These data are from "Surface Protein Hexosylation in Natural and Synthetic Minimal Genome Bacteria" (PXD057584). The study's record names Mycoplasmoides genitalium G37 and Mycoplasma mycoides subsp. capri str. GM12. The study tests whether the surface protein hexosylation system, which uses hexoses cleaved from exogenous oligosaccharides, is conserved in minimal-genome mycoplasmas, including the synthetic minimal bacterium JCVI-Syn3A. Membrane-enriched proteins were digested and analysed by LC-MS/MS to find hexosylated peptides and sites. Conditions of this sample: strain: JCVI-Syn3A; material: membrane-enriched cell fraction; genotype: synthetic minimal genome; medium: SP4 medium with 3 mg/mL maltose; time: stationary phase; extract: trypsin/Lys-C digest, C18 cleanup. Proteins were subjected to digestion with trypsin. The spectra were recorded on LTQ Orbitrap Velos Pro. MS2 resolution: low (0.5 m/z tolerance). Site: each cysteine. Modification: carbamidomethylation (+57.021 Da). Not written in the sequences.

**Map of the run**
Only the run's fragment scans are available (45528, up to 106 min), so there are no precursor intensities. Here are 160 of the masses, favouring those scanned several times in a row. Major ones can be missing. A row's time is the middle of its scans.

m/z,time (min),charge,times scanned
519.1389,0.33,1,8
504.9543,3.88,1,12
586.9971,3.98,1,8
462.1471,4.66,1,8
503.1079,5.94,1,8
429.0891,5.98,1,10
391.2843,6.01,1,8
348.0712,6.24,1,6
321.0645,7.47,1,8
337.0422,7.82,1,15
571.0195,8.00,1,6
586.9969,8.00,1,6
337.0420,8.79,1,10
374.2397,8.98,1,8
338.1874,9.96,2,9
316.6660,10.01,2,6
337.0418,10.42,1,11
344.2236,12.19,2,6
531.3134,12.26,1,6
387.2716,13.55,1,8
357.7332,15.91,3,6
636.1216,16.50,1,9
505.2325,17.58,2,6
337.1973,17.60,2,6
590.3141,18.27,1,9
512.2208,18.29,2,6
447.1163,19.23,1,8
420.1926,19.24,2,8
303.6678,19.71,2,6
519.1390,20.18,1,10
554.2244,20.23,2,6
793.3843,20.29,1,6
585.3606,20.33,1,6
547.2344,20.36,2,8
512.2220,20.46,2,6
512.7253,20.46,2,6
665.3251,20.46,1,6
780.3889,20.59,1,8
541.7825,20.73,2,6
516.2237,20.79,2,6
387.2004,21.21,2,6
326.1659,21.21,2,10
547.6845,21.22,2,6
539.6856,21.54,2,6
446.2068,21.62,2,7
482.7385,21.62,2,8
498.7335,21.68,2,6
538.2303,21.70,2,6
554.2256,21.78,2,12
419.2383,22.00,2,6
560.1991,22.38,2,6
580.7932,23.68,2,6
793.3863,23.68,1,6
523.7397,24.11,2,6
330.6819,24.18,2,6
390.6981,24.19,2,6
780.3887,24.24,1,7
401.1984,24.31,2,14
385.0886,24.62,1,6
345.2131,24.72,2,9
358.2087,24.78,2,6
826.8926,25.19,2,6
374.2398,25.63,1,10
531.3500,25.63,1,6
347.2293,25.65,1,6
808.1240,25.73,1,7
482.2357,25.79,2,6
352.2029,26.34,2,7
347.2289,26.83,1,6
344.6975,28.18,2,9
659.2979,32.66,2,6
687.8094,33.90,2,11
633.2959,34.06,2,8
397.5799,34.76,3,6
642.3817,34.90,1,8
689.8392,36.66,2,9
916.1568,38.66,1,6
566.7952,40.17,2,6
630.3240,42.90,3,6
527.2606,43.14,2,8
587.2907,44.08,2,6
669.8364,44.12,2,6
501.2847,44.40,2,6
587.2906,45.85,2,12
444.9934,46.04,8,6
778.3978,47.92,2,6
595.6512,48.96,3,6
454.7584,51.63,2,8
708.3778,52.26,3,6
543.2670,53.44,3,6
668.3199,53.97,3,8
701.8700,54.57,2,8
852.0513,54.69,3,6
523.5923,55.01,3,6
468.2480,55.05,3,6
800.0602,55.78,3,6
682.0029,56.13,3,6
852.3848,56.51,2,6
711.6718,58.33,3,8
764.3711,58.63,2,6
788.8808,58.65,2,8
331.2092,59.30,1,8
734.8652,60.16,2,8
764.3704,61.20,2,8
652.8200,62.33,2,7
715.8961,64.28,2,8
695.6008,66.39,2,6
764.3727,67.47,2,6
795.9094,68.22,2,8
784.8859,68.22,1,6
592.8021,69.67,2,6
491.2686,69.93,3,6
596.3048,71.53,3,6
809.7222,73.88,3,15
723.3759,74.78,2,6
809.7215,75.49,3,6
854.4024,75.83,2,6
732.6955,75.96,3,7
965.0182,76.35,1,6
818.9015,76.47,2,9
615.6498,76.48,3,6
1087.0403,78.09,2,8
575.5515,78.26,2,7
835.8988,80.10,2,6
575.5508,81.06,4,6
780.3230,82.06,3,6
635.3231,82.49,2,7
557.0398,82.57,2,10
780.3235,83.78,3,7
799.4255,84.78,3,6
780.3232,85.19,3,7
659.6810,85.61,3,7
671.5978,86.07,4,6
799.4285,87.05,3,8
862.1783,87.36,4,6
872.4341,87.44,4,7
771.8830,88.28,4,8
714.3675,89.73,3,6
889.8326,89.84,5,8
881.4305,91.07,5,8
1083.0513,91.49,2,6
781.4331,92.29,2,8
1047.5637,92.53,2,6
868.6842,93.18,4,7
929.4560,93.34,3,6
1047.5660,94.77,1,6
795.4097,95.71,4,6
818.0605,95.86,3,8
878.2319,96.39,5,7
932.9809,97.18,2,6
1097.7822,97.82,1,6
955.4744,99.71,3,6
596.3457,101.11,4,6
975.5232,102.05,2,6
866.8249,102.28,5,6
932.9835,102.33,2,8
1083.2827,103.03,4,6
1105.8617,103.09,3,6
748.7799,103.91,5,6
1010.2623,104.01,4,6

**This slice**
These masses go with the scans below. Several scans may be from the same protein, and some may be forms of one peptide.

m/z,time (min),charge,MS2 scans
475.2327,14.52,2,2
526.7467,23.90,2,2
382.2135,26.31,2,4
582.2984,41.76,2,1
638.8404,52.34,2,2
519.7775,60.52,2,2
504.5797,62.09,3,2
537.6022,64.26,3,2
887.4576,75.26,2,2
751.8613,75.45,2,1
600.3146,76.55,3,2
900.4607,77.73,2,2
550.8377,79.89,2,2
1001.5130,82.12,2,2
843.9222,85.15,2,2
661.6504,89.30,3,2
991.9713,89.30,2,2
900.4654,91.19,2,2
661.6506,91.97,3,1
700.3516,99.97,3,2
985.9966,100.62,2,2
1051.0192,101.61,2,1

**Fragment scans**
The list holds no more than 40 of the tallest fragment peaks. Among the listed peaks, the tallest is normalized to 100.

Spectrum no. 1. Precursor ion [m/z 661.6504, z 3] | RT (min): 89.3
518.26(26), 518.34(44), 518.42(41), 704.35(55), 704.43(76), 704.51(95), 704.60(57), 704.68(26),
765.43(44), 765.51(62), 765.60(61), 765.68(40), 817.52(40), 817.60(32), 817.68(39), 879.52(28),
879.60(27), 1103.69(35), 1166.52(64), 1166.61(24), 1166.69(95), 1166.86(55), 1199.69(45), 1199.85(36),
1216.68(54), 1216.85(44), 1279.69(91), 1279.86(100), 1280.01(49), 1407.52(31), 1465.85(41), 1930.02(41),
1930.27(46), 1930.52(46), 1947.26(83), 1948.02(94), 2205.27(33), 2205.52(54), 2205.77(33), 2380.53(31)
Proposed sequence: EGWVEHDAIEIWNTQR
Conf.: 60%
Also possible: -
Source protein: Glycerol kinase (glpK, Q6MTY7, Mycoplasma mycoides), if the peptide is right
Peak labels:
y_4	518.34
y_5	704.51
y_6	817.52
b_10	1166.69
b_11	1279.86
b_12	1465.85

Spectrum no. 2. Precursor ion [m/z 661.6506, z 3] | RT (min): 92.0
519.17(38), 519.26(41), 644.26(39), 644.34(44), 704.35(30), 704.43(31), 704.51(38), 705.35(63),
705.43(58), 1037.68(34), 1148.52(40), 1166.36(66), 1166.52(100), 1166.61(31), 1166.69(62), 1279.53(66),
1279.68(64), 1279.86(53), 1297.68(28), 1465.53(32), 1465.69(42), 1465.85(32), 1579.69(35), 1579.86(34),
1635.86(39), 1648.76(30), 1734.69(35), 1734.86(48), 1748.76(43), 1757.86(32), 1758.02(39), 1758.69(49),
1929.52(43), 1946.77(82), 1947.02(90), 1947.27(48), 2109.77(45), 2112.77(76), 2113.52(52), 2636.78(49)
Proposed sequence: EGWVEHDAIEIWNTQR
Conf.: 90%
Also possible: -
Source protein: Glycerol kinase (glpK, Q6MTY7, Mycoplasma mycoides)
Peak labels:
b_9^2	519.26
y_5	704.51
b_9	1037.68
b_10	1166.52
b_11	1279.53
b_12	1465.69
b_13	1579.69

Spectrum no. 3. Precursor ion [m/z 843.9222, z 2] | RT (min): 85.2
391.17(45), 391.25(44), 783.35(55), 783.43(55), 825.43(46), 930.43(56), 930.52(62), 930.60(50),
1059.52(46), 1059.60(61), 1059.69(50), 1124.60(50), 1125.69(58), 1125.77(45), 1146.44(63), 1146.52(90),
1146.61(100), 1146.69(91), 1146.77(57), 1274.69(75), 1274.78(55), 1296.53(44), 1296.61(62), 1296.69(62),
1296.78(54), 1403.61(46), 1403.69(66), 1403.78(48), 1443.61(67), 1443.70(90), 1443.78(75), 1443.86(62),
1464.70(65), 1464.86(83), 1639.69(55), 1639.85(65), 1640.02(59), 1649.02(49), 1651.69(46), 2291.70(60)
Proposed sequence: IAVEQSEFTQYFPK
Conf.: 99%
Also possible: -
Source protein: Glycerol kinase (glpK, Q6MTY7, Mycoplasma mycoides)
Peak labels:
y_3	391.17
y_6	783.35
y_7	930.52
y_8	1059.60
y_9	1146.61
y_10	1274.69
b_11	1296.69
y_11	1403.69
b_12	1443.70

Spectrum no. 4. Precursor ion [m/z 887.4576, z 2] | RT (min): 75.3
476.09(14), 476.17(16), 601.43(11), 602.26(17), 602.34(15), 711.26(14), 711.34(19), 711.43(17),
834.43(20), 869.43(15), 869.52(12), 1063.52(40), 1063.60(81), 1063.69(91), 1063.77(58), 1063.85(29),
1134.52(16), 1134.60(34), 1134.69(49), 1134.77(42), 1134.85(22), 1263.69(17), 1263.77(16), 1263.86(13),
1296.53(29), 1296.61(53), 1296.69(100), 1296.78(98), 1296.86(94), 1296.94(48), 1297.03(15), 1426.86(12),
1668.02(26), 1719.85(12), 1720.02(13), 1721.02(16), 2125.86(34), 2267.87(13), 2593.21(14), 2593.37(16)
Proposed sequence: YALYEAPTTYGQIGVK
Conf.: 90%
Also possible: -
Source protein: Small ribosomal subunit protein uS3 (rpsC, Q6MSN1, Mycoplasma mycoides)
Peak labels:
y_6	601.43
b_6	711.34
y_10	1063.69
y_11	1134.69
y_12	1263.69
y_13	1426.86

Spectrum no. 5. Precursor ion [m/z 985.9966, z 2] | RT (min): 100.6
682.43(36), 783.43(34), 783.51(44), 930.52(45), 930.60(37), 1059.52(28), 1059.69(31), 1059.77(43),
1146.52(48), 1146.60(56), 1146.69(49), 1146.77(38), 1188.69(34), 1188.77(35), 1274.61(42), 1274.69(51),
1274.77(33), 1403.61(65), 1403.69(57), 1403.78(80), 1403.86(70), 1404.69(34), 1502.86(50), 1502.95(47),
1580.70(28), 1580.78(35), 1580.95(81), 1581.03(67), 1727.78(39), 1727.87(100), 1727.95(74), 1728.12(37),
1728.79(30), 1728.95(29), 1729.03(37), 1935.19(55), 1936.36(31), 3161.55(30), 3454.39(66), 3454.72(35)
Relative to scan 3, the neutral mass is about 284.15 Da heavier. Shared peaks include scan 3's y_6, y_7, y_8, y_9, y_10 and y_11. Shifted by that mass: that scan's b_11 to 1580.95 (b_14 here), b_12 to 1727.87 (b_15 here).
Proposed sequence: GNIIAVEQSEFTQYFPK
Conf.: 99%
Also possible: -
Source protein: Glycerol kinase (glpK, Q6MTY7, Mycoplasma mycoides)
Peak labels:
y_5	682.43
y_6	783.51
y_7	930.52
y_8	1059.77
y_9	1146.60
b_11	1188.77
y_10	1274.69
y_11	1403.78
y_12	1502.86
b_14	1580.95
b_15	1727.87

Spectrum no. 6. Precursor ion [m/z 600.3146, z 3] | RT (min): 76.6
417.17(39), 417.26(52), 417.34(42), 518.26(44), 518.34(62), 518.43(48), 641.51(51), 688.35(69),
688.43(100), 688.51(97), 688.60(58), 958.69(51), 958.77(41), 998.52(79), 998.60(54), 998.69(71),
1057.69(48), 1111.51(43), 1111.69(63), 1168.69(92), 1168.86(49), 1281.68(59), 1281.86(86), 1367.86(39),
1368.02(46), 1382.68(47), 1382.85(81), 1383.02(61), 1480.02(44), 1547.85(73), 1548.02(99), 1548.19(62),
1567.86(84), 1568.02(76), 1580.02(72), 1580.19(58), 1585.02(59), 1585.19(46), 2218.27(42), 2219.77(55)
Proposed sequence: SGIDPSQIEAIGITNQR
Conf.: 90%
Also possible: -
Source protein: Glycerol kinase (glpK, Q6MTY7, Mycoplasma mycoides)
Peak labels:
y_3	417.26
y_4	518.34
b_13^2	641.51
y_6	688.43
b_10	998.52
b_11	1111.69
b_12	1168.69
b_13	1281.86
b_14	1382.85

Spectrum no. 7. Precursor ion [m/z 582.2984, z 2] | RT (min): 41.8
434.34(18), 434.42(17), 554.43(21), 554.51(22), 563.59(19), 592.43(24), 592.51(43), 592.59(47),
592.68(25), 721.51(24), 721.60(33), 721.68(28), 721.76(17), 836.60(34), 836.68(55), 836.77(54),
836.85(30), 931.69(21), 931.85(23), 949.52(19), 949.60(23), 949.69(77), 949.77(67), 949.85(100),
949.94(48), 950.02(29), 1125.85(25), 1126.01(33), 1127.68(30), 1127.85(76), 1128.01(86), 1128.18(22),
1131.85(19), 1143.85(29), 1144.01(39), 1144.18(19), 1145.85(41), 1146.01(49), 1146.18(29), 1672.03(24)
Proposed sequence: LTLDEGTTSAR
Conf.: 90%
Also possible: -
Source protein: Glycerol kinase (glpK, Q6MTY7, Mycoplasma mycoides)
Peak labels:
y_4	434.34
b_5-H2O	554.51
y_6	592.59
y_7	721.60
y_8	836.68
y_9-H2O	931.85
y_9	949.85

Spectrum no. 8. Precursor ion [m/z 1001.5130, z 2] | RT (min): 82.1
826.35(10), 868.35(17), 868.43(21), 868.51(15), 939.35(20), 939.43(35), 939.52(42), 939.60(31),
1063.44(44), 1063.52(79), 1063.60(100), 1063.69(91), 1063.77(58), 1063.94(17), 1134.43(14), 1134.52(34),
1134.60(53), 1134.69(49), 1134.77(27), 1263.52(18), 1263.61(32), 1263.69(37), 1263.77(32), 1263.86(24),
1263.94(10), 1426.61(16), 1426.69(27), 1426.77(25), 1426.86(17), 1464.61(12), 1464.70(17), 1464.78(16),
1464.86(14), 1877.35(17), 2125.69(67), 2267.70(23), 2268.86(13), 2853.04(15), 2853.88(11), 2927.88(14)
Compared with scan 4, this peptide measures about 228.11 Da heavier. Recurring here: that scan's y_10, y_11, y_12 and y_13. Moved by the same mass: that scan's b_6 to 939.52 (b_8 here).
Proposed sequence: IDYALYEAPTTYGQIGVK
Conf.: 60%
Also possible: -
Source protein: Small ribosomal subunit protein uS3 (rpsC, Q6MSN1, Mycoplasma mycoides), if the peptide is right
Peak labels:
b_7	868.43
b_8	939.52
y_10	1063.60
y_11	1134.60
y_12	1263.69
y_13	1426.69

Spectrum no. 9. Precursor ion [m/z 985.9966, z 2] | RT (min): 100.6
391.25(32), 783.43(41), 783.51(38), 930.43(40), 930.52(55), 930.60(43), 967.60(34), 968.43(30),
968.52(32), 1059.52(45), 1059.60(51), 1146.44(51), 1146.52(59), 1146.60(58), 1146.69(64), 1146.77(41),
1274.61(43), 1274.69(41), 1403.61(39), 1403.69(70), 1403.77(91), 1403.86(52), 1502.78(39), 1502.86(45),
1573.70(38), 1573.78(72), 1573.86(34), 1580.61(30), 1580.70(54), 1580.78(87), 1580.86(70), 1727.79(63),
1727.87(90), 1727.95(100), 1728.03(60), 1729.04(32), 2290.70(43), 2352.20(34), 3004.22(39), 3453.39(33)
The same precursor as scan 5 and at about the same time. The peaks in common include scan 5's b_15, y_6, y_7, y_8, y_9, y_10, y_11 and y_12.
Proposed sequence: GNIIAVEQSEFTQYFPK
Conf.: 99%
Also possible: -
Source protein: Glycerol kinase (glpK, Q6MTY7, Mycoplasma mycoides)
Peak labels:
y_3	391.25
y_6	783.43
y_7	930.52
y_8	1059.60
y_9	1146.69
y_10	1274.61
y_11	1403.77
y_12	1502.86
y_13	1573.78
b_14	1580.78
b_15	1727.95

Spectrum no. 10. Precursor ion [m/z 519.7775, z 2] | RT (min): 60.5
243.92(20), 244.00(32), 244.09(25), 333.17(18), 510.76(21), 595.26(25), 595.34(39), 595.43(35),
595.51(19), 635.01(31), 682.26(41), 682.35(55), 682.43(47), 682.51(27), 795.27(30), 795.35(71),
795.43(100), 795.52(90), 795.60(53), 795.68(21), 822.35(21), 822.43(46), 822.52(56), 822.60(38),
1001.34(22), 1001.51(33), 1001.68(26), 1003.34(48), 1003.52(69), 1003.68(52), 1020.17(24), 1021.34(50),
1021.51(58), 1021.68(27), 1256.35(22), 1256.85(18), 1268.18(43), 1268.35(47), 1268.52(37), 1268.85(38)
Proposed sequence: DKISSDFVK
Conf.: 50%
Also possible: -
Source protein: Permease (BAY36_00665, A0AB36DTF5, Mycoplasmoides gallisepticum), if the peptide is right
Peak labels:
b_2	244.00
parent-H2O^2	510.76
y_5	595.34
y_6	682.35
y_7	795.43

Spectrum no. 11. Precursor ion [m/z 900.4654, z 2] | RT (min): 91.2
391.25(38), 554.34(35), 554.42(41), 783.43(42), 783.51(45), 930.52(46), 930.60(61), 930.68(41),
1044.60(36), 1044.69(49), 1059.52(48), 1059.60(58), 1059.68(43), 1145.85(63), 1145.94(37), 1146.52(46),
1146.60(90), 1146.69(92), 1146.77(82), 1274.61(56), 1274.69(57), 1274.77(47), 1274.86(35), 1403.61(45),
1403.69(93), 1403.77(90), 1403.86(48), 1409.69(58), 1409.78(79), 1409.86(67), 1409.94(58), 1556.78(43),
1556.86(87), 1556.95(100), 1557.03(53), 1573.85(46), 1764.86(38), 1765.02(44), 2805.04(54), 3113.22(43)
Compared with scan 3, this peptide measures about 113.09 Da heavier. The peaks in common include scan 3's y_3, y_6, y_7, y_8, y_9, y_10 and y_11. Shifted by that mass: scan 3's b_11 to 1409.78 (b_12 here), b_12 to 1556.95 (b_13 here).
Proposed sequence: IIAVEQSEFTQYFPK
Conf.: 99%
Also possible: -
Source protein: Glycerol kinase (glpK, Q6MTY7, Mycoplasma mycoides)
Peak labels:
y_3	391.25
y_4	554.42
y_6	783.51
y_7	930.60
y_8	1059.60
y_9	1146.69
y_10	1274.69
y_11	1403.69
b_12	1409.78
b_13	1556.95
y_13	1573.85

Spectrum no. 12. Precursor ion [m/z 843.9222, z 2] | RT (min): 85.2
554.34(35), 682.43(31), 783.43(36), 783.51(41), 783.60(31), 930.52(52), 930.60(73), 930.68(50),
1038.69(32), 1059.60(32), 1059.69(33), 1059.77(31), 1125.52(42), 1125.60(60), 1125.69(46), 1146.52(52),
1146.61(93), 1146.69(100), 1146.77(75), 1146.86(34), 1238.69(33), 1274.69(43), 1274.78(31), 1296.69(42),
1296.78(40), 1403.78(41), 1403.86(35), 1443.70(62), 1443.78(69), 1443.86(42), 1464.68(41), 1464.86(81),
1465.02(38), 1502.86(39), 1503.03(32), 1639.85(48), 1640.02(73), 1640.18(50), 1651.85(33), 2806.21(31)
The same precursor as scan 3 and at about the same time. The peaks in common include scan 3's b_11, b_12, y_6, y_7, y_8, y_9, y_10 and y_11.
Proposed sequence: IAVEQSEFTQYFPK
Conf.: 99%
Also possible: -
Source protein: Glycerol kinase (glpK, Q6MTY7, Mycoplasma mycoides)
Peak labels:
y_4	554.34
y_5	682.43
y_6	783.51
y_7	930.60
y_8	1059.69
y_9	1146.69
y_10	1274.69
b_11	1296.69
y_11	1403.78
b_12	1443.78
y_12	1502.86

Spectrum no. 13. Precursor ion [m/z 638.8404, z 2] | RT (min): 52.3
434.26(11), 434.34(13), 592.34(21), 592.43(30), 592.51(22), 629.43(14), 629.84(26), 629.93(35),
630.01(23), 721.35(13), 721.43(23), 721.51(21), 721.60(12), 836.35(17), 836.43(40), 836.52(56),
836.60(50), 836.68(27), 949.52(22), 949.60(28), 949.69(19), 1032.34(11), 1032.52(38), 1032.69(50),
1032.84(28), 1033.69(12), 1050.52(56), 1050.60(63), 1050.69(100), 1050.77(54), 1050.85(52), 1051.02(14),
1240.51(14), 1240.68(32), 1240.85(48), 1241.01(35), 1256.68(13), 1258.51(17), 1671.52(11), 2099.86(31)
Compared with scan 7, this peptide measures about 113.08 Da heavier. Recurring here: that scan's y_4, y_6, y_7, y_8 and y_9.
Proposed sequence: ILTLDEGTTSAR
Conf.: 90%
Also possible: -
Source protein: Glycerol kinase (glpK, Q6MTY7, Mycoplasma mycoides)
Peak labels:
y_4	434.34
y_6	592.43
parent-H2O^2	629.93
y_7	721.43
y_8	836.52
y_9	949.60
y_10	1050.69

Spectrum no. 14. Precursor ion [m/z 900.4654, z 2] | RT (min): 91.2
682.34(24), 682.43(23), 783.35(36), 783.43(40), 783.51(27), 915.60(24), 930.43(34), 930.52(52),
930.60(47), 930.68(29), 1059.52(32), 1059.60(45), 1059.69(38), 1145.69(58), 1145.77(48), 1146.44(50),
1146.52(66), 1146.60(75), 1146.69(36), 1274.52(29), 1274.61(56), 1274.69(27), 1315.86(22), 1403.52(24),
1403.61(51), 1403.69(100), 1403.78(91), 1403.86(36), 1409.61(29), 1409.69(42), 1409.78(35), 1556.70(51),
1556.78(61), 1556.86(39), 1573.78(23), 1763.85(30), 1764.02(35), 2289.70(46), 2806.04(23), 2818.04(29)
The same precursor as scan 11 and at about the same time. Shared peaks include that scan's b_13, y_6, y_7, y_8, y_9, y_10, y_11 and y_13.
Proposed sequence: IIAVEQSEFTQYFPK
Conf.: 99%
Also possible: -
Source protein: Glycerol kinase (glpK, Q6MTY7, Mycoplasma mycoides)
Peak labels:
y_5	682.34
y_6	783.43
y_7	930.52
y_8	1059.60
y_9	1146.60
y_10	1274.61
y_11	1403.69
b_12	1409.69
b_13	1556.78
y_13	1573.78

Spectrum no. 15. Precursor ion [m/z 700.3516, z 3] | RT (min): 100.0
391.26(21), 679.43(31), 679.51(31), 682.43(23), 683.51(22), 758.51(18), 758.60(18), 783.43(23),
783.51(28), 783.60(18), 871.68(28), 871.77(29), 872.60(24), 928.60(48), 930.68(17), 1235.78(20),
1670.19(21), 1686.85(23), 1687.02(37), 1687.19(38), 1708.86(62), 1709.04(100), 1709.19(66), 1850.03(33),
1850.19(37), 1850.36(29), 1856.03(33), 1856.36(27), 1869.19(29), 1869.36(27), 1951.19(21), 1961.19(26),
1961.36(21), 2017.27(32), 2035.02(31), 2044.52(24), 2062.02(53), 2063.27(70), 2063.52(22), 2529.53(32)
Compared with scan 5, this peptide measures about 128.05 Da heavier. The peaks in common include that scan's y_5, y_6 and y_7. Moved by the same mass: scan 5's b_14 to 1709.04 (b_15 here), b_15 to 1856.03 (b_16 here).
Proposed sequence: QGNIIAVEQSEFTQYFPK
Conf.: 90%
Also possible: -
Source protein: Glycerol kinase (glpK, Q6MTY7, Mycoplasma mycoides)
Peak labels:
y_3	391.26
b_7-NH3	679.51
y_5	682.43
y_6	783.51
b_16^2	928.60
y_7	930.68
y_14	1687.19
b_15	1709.04
b_16	1856.03

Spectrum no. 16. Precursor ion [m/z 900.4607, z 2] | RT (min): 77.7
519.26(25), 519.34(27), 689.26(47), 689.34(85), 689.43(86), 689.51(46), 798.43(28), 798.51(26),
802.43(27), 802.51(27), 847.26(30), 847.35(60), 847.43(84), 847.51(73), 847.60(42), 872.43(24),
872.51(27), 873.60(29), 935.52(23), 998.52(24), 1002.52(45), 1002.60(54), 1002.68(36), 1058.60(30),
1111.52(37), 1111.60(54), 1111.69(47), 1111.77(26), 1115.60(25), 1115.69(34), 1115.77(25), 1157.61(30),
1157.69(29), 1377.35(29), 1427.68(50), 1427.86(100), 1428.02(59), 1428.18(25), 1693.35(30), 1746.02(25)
Proposed sequence: SGIDPSQIEAIGITNQ(+0.98)R
Conf.: 50%
Also possible: SGIDPSQIEAIGITN(+0.98)QR (40%)
Source protein: Glycerol kinase (glpK, Q6MTY7, Mycoplasma mycoides)
Peak labels, assuming the first:
y_4	519.34
y_6	689.43
b_8	798.43
y_7	802.51
y_8	873.60
b_10	998.52
y_9	1002.60
b_11	1111.60
y_10	1115.69
y_13	1427.86

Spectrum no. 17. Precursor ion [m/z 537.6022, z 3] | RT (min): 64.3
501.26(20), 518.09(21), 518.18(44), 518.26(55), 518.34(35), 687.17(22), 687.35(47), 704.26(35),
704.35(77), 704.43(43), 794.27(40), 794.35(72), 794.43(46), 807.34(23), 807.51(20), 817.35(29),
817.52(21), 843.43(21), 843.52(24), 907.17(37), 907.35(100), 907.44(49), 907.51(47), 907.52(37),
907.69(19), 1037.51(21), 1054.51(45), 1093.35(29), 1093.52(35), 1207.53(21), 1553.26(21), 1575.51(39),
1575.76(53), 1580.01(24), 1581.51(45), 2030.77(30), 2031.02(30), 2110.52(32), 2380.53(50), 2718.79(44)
Relative to scan 2, the neutral mass is about 372.15 Da lighter. Shared peaks include that scan's y_5. Moved by the same mass: that scan's b_10 to 794.35 (b_7 here), b_11 to 907.35 (b_8 here), b_12 to 1093.52 (b_9 here), b_13 to 1207.53 (b_10 here).
Proposed sequence: VEHDAIEIWNTQR
Conf.: 90%
Also possible: -
Source protein: Glycerol kinase (glpK, Q6MTY7, Mycoplasma mycoides)
Peak labels:
y_4-NH3	501.26
y_4	518.26
y_5-NH3	687.35
y_5	704.35
b_7	794.35
y_6	817.35
b_8	907.35
b_9	1093.52
b_10	1207.53

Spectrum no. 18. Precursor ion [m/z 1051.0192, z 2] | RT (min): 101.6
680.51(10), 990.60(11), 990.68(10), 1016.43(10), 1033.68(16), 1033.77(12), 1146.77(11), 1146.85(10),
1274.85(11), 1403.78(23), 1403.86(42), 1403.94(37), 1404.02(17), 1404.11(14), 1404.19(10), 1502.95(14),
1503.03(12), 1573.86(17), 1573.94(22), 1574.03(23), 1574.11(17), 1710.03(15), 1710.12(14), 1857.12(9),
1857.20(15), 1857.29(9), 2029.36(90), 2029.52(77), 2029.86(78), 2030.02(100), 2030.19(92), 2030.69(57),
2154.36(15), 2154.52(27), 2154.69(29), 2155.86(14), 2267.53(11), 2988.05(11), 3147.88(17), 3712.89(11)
Proposed sequence: QGN(+0.98)IIAVEQSEFTQYFPK with an M+1 precursor
Conf.: 70%
Also possible: -
Source protein: Glycerol kinase (glpK, Q6MTY7, Mycoplasma mycoides), if the peptide is right
Peak labels:
b_7-NH3	680.51
y_9	1146.77
y_10	1274.85
y_11	1403.86
y_12	1502.95
y_13	1574.03
b_15	1710.03
b_16	1857.20

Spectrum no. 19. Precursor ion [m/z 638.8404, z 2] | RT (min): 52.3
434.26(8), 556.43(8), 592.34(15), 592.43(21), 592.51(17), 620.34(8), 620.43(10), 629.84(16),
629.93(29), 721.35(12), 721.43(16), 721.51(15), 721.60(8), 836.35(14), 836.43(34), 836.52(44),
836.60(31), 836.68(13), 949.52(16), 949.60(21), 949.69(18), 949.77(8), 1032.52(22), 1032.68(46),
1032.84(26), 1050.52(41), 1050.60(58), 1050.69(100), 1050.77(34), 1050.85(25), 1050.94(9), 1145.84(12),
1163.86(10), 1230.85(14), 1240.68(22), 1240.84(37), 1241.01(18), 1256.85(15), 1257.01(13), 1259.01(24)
Same precursor as scan 13 and at about the same time. The peaks in common include that scan's y_4, y_6, y_7, y_8, y_9 and y_10.
Proposed sequence: ILTLDEGTTSAR
Conf.: 99%
Also possible: -
Source protein: Glycerol kinase (glpK, Q6MTY7, Mycoplasma mycoides)
Peak labels:
y_4	434.26
b_5	556.43
y_6	592.43
parent-H2O^2	629.93
y_7	721.43
y_8	836.52
y_9	949.60
y_10	1050.69
y_11	1163.86

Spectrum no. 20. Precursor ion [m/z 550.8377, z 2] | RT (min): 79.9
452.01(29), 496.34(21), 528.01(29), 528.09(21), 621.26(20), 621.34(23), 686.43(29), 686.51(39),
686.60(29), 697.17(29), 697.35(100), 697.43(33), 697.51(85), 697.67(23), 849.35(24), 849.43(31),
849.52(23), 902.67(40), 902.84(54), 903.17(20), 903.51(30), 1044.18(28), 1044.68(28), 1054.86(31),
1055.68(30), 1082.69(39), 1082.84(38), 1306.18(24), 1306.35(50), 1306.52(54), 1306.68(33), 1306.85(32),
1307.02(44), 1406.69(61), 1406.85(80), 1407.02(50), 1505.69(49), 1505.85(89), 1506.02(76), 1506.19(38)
Proposed sequence: STLLNIIAQK
Conf.: 60%
Also possible: -
Source protein: Heme ABC exporter, ATP-binding protein CcmA (ccmA, A0AAE2JSV7, Mycoplasma mycoides), if the peptide is right
Peak labels:
y_6	686.51

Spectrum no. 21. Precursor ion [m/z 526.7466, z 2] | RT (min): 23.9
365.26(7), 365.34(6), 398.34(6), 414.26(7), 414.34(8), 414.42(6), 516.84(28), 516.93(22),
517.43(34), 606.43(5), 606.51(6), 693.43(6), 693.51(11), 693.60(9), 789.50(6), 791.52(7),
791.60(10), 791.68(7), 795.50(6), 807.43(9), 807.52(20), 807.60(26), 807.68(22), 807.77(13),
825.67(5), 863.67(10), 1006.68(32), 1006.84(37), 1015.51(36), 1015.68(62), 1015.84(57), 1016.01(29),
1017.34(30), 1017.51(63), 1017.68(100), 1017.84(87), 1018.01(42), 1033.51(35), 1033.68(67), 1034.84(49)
Proposed sequence: MNNSQIM(+15.99)AK
Conf.: 60%
Also possible: -
Source protein: Small ribosomal subunit protein uS3 (rpsC, Q6MSN1, Mycoplasma mycoides), if the peptide is right
Peak labels:
y_3	365.26
y_5	606.51
y_6	693.51
y_7-H2O	789.50
y_7	807.60

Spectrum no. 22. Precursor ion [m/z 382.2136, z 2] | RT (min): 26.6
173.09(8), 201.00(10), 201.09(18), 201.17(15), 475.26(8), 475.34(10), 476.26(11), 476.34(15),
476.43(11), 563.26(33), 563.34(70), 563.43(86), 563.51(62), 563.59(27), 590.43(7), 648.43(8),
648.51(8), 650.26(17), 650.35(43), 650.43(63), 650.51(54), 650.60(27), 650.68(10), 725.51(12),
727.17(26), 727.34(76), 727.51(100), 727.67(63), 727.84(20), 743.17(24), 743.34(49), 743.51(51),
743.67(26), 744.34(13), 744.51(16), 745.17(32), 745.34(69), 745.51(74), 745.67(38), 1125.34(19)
Proposed sequence: not identified

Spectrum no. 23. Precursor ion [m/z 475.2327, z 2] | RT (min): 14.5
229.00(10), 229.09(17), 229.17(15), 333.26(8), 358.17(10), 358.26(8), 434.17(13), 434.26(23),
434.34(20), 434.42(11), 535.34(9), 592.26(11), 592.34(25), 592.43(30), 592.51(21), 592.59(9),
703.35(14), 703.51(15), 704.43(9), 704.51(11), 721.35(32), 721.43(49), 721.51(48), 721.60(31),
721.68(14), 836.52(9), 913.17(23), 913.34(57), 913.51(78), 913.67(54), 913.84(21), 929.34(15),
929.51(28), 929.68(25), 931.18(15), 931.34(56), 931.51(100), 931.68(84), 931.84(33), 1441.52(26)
Relative to scan 7, the neutral mass is about 214.13 Da lighter. The peaks in common include scan 7's y_4, y_6, y_7 and y_8.
Proposed sequence: LDEGTTSAR
Conf.: 90%
Also possible: -
Source protein: Glycerol kinase (glpK, Q6MTY7, Mycoplasma mycoides)
Peak labels:
b_2	229.09
y_3	333.26
b_3	358.17
y_4	434.26
y_5	535.34
y_6	592.43
y_7-H2O	703.51
y_7	721.43
y_8	836.52

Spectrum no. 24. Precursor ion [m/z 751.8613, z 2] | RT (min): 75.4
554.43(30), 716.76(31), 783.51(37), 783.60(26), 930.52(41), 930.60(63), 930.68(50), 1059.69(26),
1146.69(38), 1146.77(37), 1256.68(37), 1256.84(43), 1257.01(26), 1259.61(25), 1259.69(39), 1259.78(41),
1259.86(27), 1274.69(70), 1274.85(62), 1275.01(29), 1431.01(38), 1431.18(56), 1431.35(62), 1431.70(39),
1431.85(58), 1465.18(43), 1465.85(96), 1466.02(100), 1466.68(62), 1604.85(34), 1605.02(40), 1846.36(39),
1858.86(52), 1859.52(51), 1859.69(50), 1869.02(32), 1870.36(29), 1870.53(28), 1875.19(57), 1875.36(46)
Relative to scan 3, this peptide measures about 184.12 Da lighter. Recurring here: that scan's y_6, y_7, y_8, y_9 and y_10. Shifted by that mass: that scan's b_12 to 1259.78 (b_10 here).
Proposed sequence: VEQSEFTQYFPK
Conf.: 90%
Also possible: -
Source protein: Glycerol kinase (glpK, Q6MTY7, Mycoplasma mycoides)
Peak labels:
y_4	554.43
y_6	783.51
y_7	930.60
y_8	1059.69
y_9	1146.69
b_10	1259.78
y_10	1274.69

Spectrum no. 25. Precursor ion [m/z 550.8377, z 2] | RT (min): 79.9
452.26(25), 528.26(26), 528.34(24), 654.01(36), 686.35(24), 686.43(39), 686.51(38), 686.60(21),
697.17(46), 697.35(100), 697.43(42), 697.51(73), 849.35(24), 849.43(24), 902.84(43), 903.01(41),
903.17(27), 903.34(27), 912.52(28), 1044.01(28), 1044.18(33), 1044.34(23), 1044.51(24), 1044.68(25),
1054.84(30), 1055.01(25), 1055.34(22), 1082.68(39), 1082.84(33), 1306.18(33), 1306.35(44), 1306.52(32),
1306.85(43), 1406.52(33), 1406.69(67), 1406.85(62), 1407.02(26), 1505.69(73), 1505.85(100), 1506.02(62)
Proposed sequence: STLLNIIAQK
Conf.: 60%
Also possible: -
Source protein: Heme ABC exporter, ATP-binding protein CcmA (ccmA, A0AAE2JSV7, Mycoplasma mycoides), if the peptide is right
Peak labels:
y_6	686.43
y_8	912.52

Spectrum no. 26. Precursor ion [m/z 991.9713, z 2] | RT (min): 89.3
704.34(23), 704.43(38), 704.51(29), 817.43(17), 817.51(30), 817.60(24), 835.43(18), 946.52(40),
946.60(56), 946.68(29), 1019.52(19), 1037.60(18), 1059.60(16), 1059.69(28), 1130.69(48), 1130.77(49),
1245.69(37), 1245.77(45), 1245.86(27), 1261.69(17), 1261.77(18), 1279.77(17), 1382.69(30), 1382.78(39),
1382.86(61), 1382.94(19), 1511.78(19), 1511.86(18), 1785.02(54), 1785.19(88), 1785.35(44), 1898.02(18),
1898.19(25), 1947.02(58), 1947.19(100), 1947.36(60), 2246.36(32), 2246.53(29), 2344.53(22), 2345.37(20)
The same neutral mass as scan 2, at another charge, but 3 min earlier. Recurring here: that scan's b_9, b_11 and y_5.
Proposed sequence: EGWVEHDAIEIWNTQR
Conf.: 99%
Also possible: -
Source protein: Glycerol kinase (glpK, Q6MTY7, Mycoplasma mycoides)
Peak labels:
y_5	704.43
y_6	817.51
b_7-H2O	835.43
y_7	946.60
b_9-H2O	1019.52
b_9	1037.60
y_8	1059.69
y_9	1130.77
y_10	1245.77
b_11-H2O	1261.77
b_11	1279.77
y_11	1382.86
y_12	1511.78

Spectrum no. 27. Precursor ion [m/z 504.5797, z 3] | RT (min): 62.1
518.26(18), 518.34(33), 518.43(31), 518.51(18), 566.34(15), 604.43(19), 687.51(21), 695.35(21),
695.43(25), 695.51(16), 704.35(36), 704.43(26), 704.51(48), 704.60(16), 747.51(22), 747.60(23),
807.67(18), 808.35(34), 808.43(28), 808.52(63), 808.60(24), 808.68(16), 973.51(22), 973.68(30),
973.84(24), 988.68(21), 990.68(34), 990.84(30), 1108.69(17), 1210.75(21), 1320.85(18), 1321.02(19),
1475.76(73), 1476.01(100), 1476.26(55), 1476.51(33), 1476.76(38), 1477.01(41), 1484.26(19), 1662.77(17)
Compared with scan 17, the neutral mass is about 99.07 Da lighter. Shared peaks include that scan's y_4 and y_5. Moved by the same mass: that scan's b_7 to 695.43 (b_6 here), b_8 to 808.52 (b_7 here), b_10 to 1108.69 (b_9 here).
Proposed sequence: EHDAIEIWNTQR
Conf.: 80%
Also possible: -
Source protein: Glycerol kinase (glpK, Q6MTY7, Mycoplasma mycoides), if the peptide is right
Peak labels:
y_4	518.34
b_5	566.34
y_5-NH3	687.51
b_6	695.43
y_5	704.51
b_7	808.52
b_9	1108.69

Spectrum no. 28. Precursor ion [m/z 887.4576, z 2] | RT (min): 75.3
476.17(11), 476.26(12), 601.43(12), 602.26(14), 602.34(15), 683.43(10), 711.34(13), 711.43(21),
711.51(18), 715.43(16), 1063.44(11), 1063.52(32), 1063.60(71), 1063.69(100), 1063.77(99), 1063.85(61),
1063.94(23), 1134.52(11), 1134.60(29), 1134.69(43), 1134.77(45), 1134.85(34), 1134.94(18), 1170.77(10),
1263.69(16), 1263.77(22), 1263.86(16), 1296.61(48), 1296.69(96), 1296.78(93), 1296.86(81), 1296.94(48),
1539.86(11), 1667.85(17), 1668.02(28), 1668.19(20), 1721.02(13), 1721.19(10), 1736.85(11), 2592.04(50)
The same precursor as scan 4 and at about the same time. Shared peaks include scan 4's b_6, y_6, y_10, y_11 and y_12.
Proposed sequence: YALYEAPTTYGQIGVK
Conf.: 90%
Also possible: -
Source protein: Small ribosomal subunit protein uS3 (rpsC, Q6MSN1, Mycoplasma mycoides)
Peak labels:
y_6	601.43
a_6	683.43
b_6	711.43
y_10	1063.69
y_11	1134.77
y_12	1263.77
y_14	1539.86

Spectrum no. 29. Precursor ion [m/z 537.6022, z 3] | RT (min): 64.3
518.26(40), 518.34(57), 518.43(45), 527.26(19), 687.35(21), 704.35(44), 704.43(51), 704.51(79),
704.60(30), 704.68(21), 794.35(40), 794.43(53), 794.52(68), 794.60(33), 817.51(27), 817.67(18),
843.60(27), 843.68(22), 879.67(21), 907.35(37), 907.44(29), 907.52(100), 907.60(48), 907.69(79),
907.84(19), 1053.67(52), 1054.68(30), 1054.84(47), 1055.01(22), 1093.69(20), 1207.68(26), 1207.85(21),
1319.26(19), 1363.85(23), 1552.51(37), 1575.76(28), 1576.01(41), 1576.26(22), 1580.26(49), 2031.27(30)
The same precursor as scan 17 and at about the same time. Shared peaks include scan 17's b_7, b_8, b_9, b_10, y_4, y_5 and y_6.
Proposed sequence: VEHDAIEIWNTQR
Conf.: 85%
Also possible: -
Source protein: Glycerol kinase (glpK, Q6MTY7, Mycoplasma mycoides)
Peak labels:
y_4	518.34
y_5-NH3	687.35
y_5	704.51
b_7	794.52
y_6	817.51
b_8	907.52
b_9	1093.69
b_10	1207.68

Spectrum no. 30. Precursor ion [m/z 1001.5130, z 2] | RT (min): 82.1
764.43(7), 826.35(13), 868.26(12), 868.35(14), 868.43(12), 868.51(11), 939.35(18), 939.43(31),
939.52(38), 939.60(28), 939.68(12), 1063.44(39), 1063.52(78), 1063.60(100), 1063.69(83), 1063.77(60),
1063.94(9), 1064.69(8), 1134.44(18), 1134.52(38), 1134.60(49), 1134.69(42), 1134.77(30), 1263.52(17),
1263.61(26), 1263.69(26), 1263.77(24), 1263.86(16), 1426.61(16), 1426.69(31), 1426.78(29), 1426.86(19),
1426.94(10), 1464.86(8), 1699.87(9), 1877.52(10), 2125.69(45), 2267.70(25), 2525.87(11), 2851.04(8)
Compared with scan 4, the neutral mass is about 228.11 Da heavier. Shared peaks include scan 4's y_10, y_11, y_12 and y_13. Moved by the same mass: that scan's b_6 to 939.52 (b_8 here).
Proposed sequence: IDYALYEAPTTYGQIGVK
Conf.: 90%
Also possible: -
Source protein: Small ribosomal subunit protein uS3 (rpsC, Q6MSN1, Mycoplasma mycoides)
Peak labels:
y_7	764.43
b_7	868.35
b_8	939.52
y_10	1063.60
y_11	1134.60
y_12	1263.61
y_13	1426.69
b_15	1699.87

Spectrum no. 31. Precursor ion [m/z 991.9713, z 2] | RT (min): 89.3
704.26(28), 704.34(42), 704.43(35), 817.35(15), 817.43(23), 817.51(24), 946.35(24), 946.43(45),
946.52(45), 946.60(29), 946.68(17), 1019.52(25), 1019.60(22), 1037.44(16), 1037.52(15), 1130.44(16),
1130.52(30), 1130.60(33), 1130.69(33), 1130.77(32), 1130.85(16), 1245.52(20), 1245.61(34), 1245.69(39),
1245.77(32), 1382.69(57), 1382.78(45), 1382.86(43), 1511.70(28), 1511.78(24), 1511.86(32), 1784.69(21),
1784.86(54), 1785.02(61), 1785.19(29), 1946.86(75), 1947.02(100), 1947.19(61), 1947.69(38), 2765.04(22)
The same precursor as scan 26 and at about the same time. Shared peaks include that scan's b_9, y_5, y_6, y_7, y_9, y_10, y_11 and y_12.
Proposed sequence: EGWVEHDAIEIWNTQR
Conf.: 90%
Also possible: -
Source protein: Glycerol kinase (glpK, Q6MTY7, Mycoplasma mycoides)
Peak labels:
y_5	704.34
y_6	817.51
y_7	946.43
b_9-H2O	1019.52
b_9	1037.44
y_9	1130.69
y_10	1245.69
y_11	1382.69
y_12	1511.86

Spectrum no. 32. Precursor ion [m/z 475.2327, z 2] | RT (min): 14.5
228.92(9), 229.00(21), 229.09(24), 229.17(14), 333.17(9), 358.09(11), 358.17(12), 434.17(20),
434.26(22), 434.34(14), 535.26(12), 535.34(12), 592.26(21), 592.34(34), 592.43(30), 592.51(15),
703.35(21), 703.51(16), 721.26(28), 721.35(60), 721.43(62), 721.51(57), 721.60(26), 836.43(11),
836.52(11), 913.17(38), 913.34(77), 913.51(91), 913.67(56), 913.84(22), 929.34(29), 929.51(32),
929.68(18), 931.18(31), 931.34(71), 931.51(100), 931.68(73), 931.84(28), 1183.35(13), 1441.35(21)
The same precursor as scan 23 and at about the same time. Shared peaks include scan 23's b_2, b_3, y_3, y_4, y_5, y_6, y_7 and y_8.
Proposed sequence: LDEGTTSAR
Conf.: 90%
Also possible: -
Source protein: Glycerol kinase (glpK, Q6MTY7, Mycoplasma mycoides)
Peak labels:
b_2	229.09
y_3	333.17
b_3	358.17
y_4	434.26
y_5	535.26
y_6	592.34
y_7-H2O	703.35
y_7	721.43
y_8	836.43

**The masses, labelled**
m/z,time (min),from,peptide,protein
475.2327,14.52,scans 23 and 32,LDEGTTSAR,glpK
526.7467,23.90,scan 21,MNNSQIM(+15.99)AK (uncertain),"rpsC, if the peptide is right"
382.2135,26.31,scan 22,unknown,-
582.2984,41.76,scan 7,LTLDEGTTSAR,glpK
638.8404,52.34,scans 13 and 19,ILTLDEGTTSAR,glpK
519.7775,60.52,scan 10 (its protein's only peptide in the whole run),DKISSDFVK (uncertain),"Permease (A0AB36DTF5), if the peptide is right (rests on one peptide)"
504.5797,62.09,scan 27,EHDAIEIWNTQR (uncertain),"glpK, if the peptide is right"
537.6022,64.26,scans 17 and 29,VEHDAIEIWNTQR,glpK
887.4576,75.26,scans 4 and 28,YALYEAPTTYGQIGVK,rpsC
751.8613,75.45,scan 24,VEQSEFTQYFPK,glpK
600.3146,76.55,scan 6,SGIDPSQIEAIGITNQR,glpK
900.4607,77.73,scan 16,SGIDPSQIEAIGITNQ(+0.98)R (site uncertain),glpK
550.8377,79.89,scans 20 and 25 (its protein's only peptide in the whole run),STLLNIIAQK (uncertain),"ccmA, if the peptide is right (rests on one peptide)"
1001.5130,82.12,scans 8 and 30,IDYALYEAPTTYGQIGVK,rpsC
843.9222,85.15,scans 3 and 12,IAVEQSEFTQYFPK,glpK
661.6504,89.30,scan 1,EGWVEHDAIEIWNTQR (uncertain),"glpK, if the peptide is right"
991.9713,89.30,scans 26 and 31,EGWVEHDAIEIWNTQR,glpK
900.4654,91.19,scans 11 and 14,IIAVEQSEFTQYFPK,glpK
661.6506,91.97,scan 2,EGWVEHDAIEIWNTQR,glpK
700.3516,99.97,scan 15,QGNIIAVEQSEFTQYFPK,glpK
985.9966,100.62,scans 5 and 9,GNIIAVEQSEFTQYFPK,glpK
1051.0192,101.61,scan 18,QGN(+0.98)IIAVEQSEFTQYFPK with an M+1 precursor (uncertain),"glpK, if the peptide is right"

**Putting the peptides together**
- Scans 2, 3, 5, 6, 7, 9, 11, 12, 13, 14, 15, 16, 17, 19, 23, 24, 26, 29, 31 and 32: 11 peptides of Glycerol kinase (glpK, Q6MTY7, Mycoplasma mycoides). These scans cover residues 8-19, 26-59 and 69-85 of its 505 residues. Scans 1, 18 and 27 may belong here too.
- Scans 4, 28 and 30: 2 peptides of Small ribosomal subunit protein uS3 (rpsC, Q6MSN1, Mycoplasma mycoides). These scans cover residues 185-202 of its 233 residues. Scans 8 and 21 may belong here too.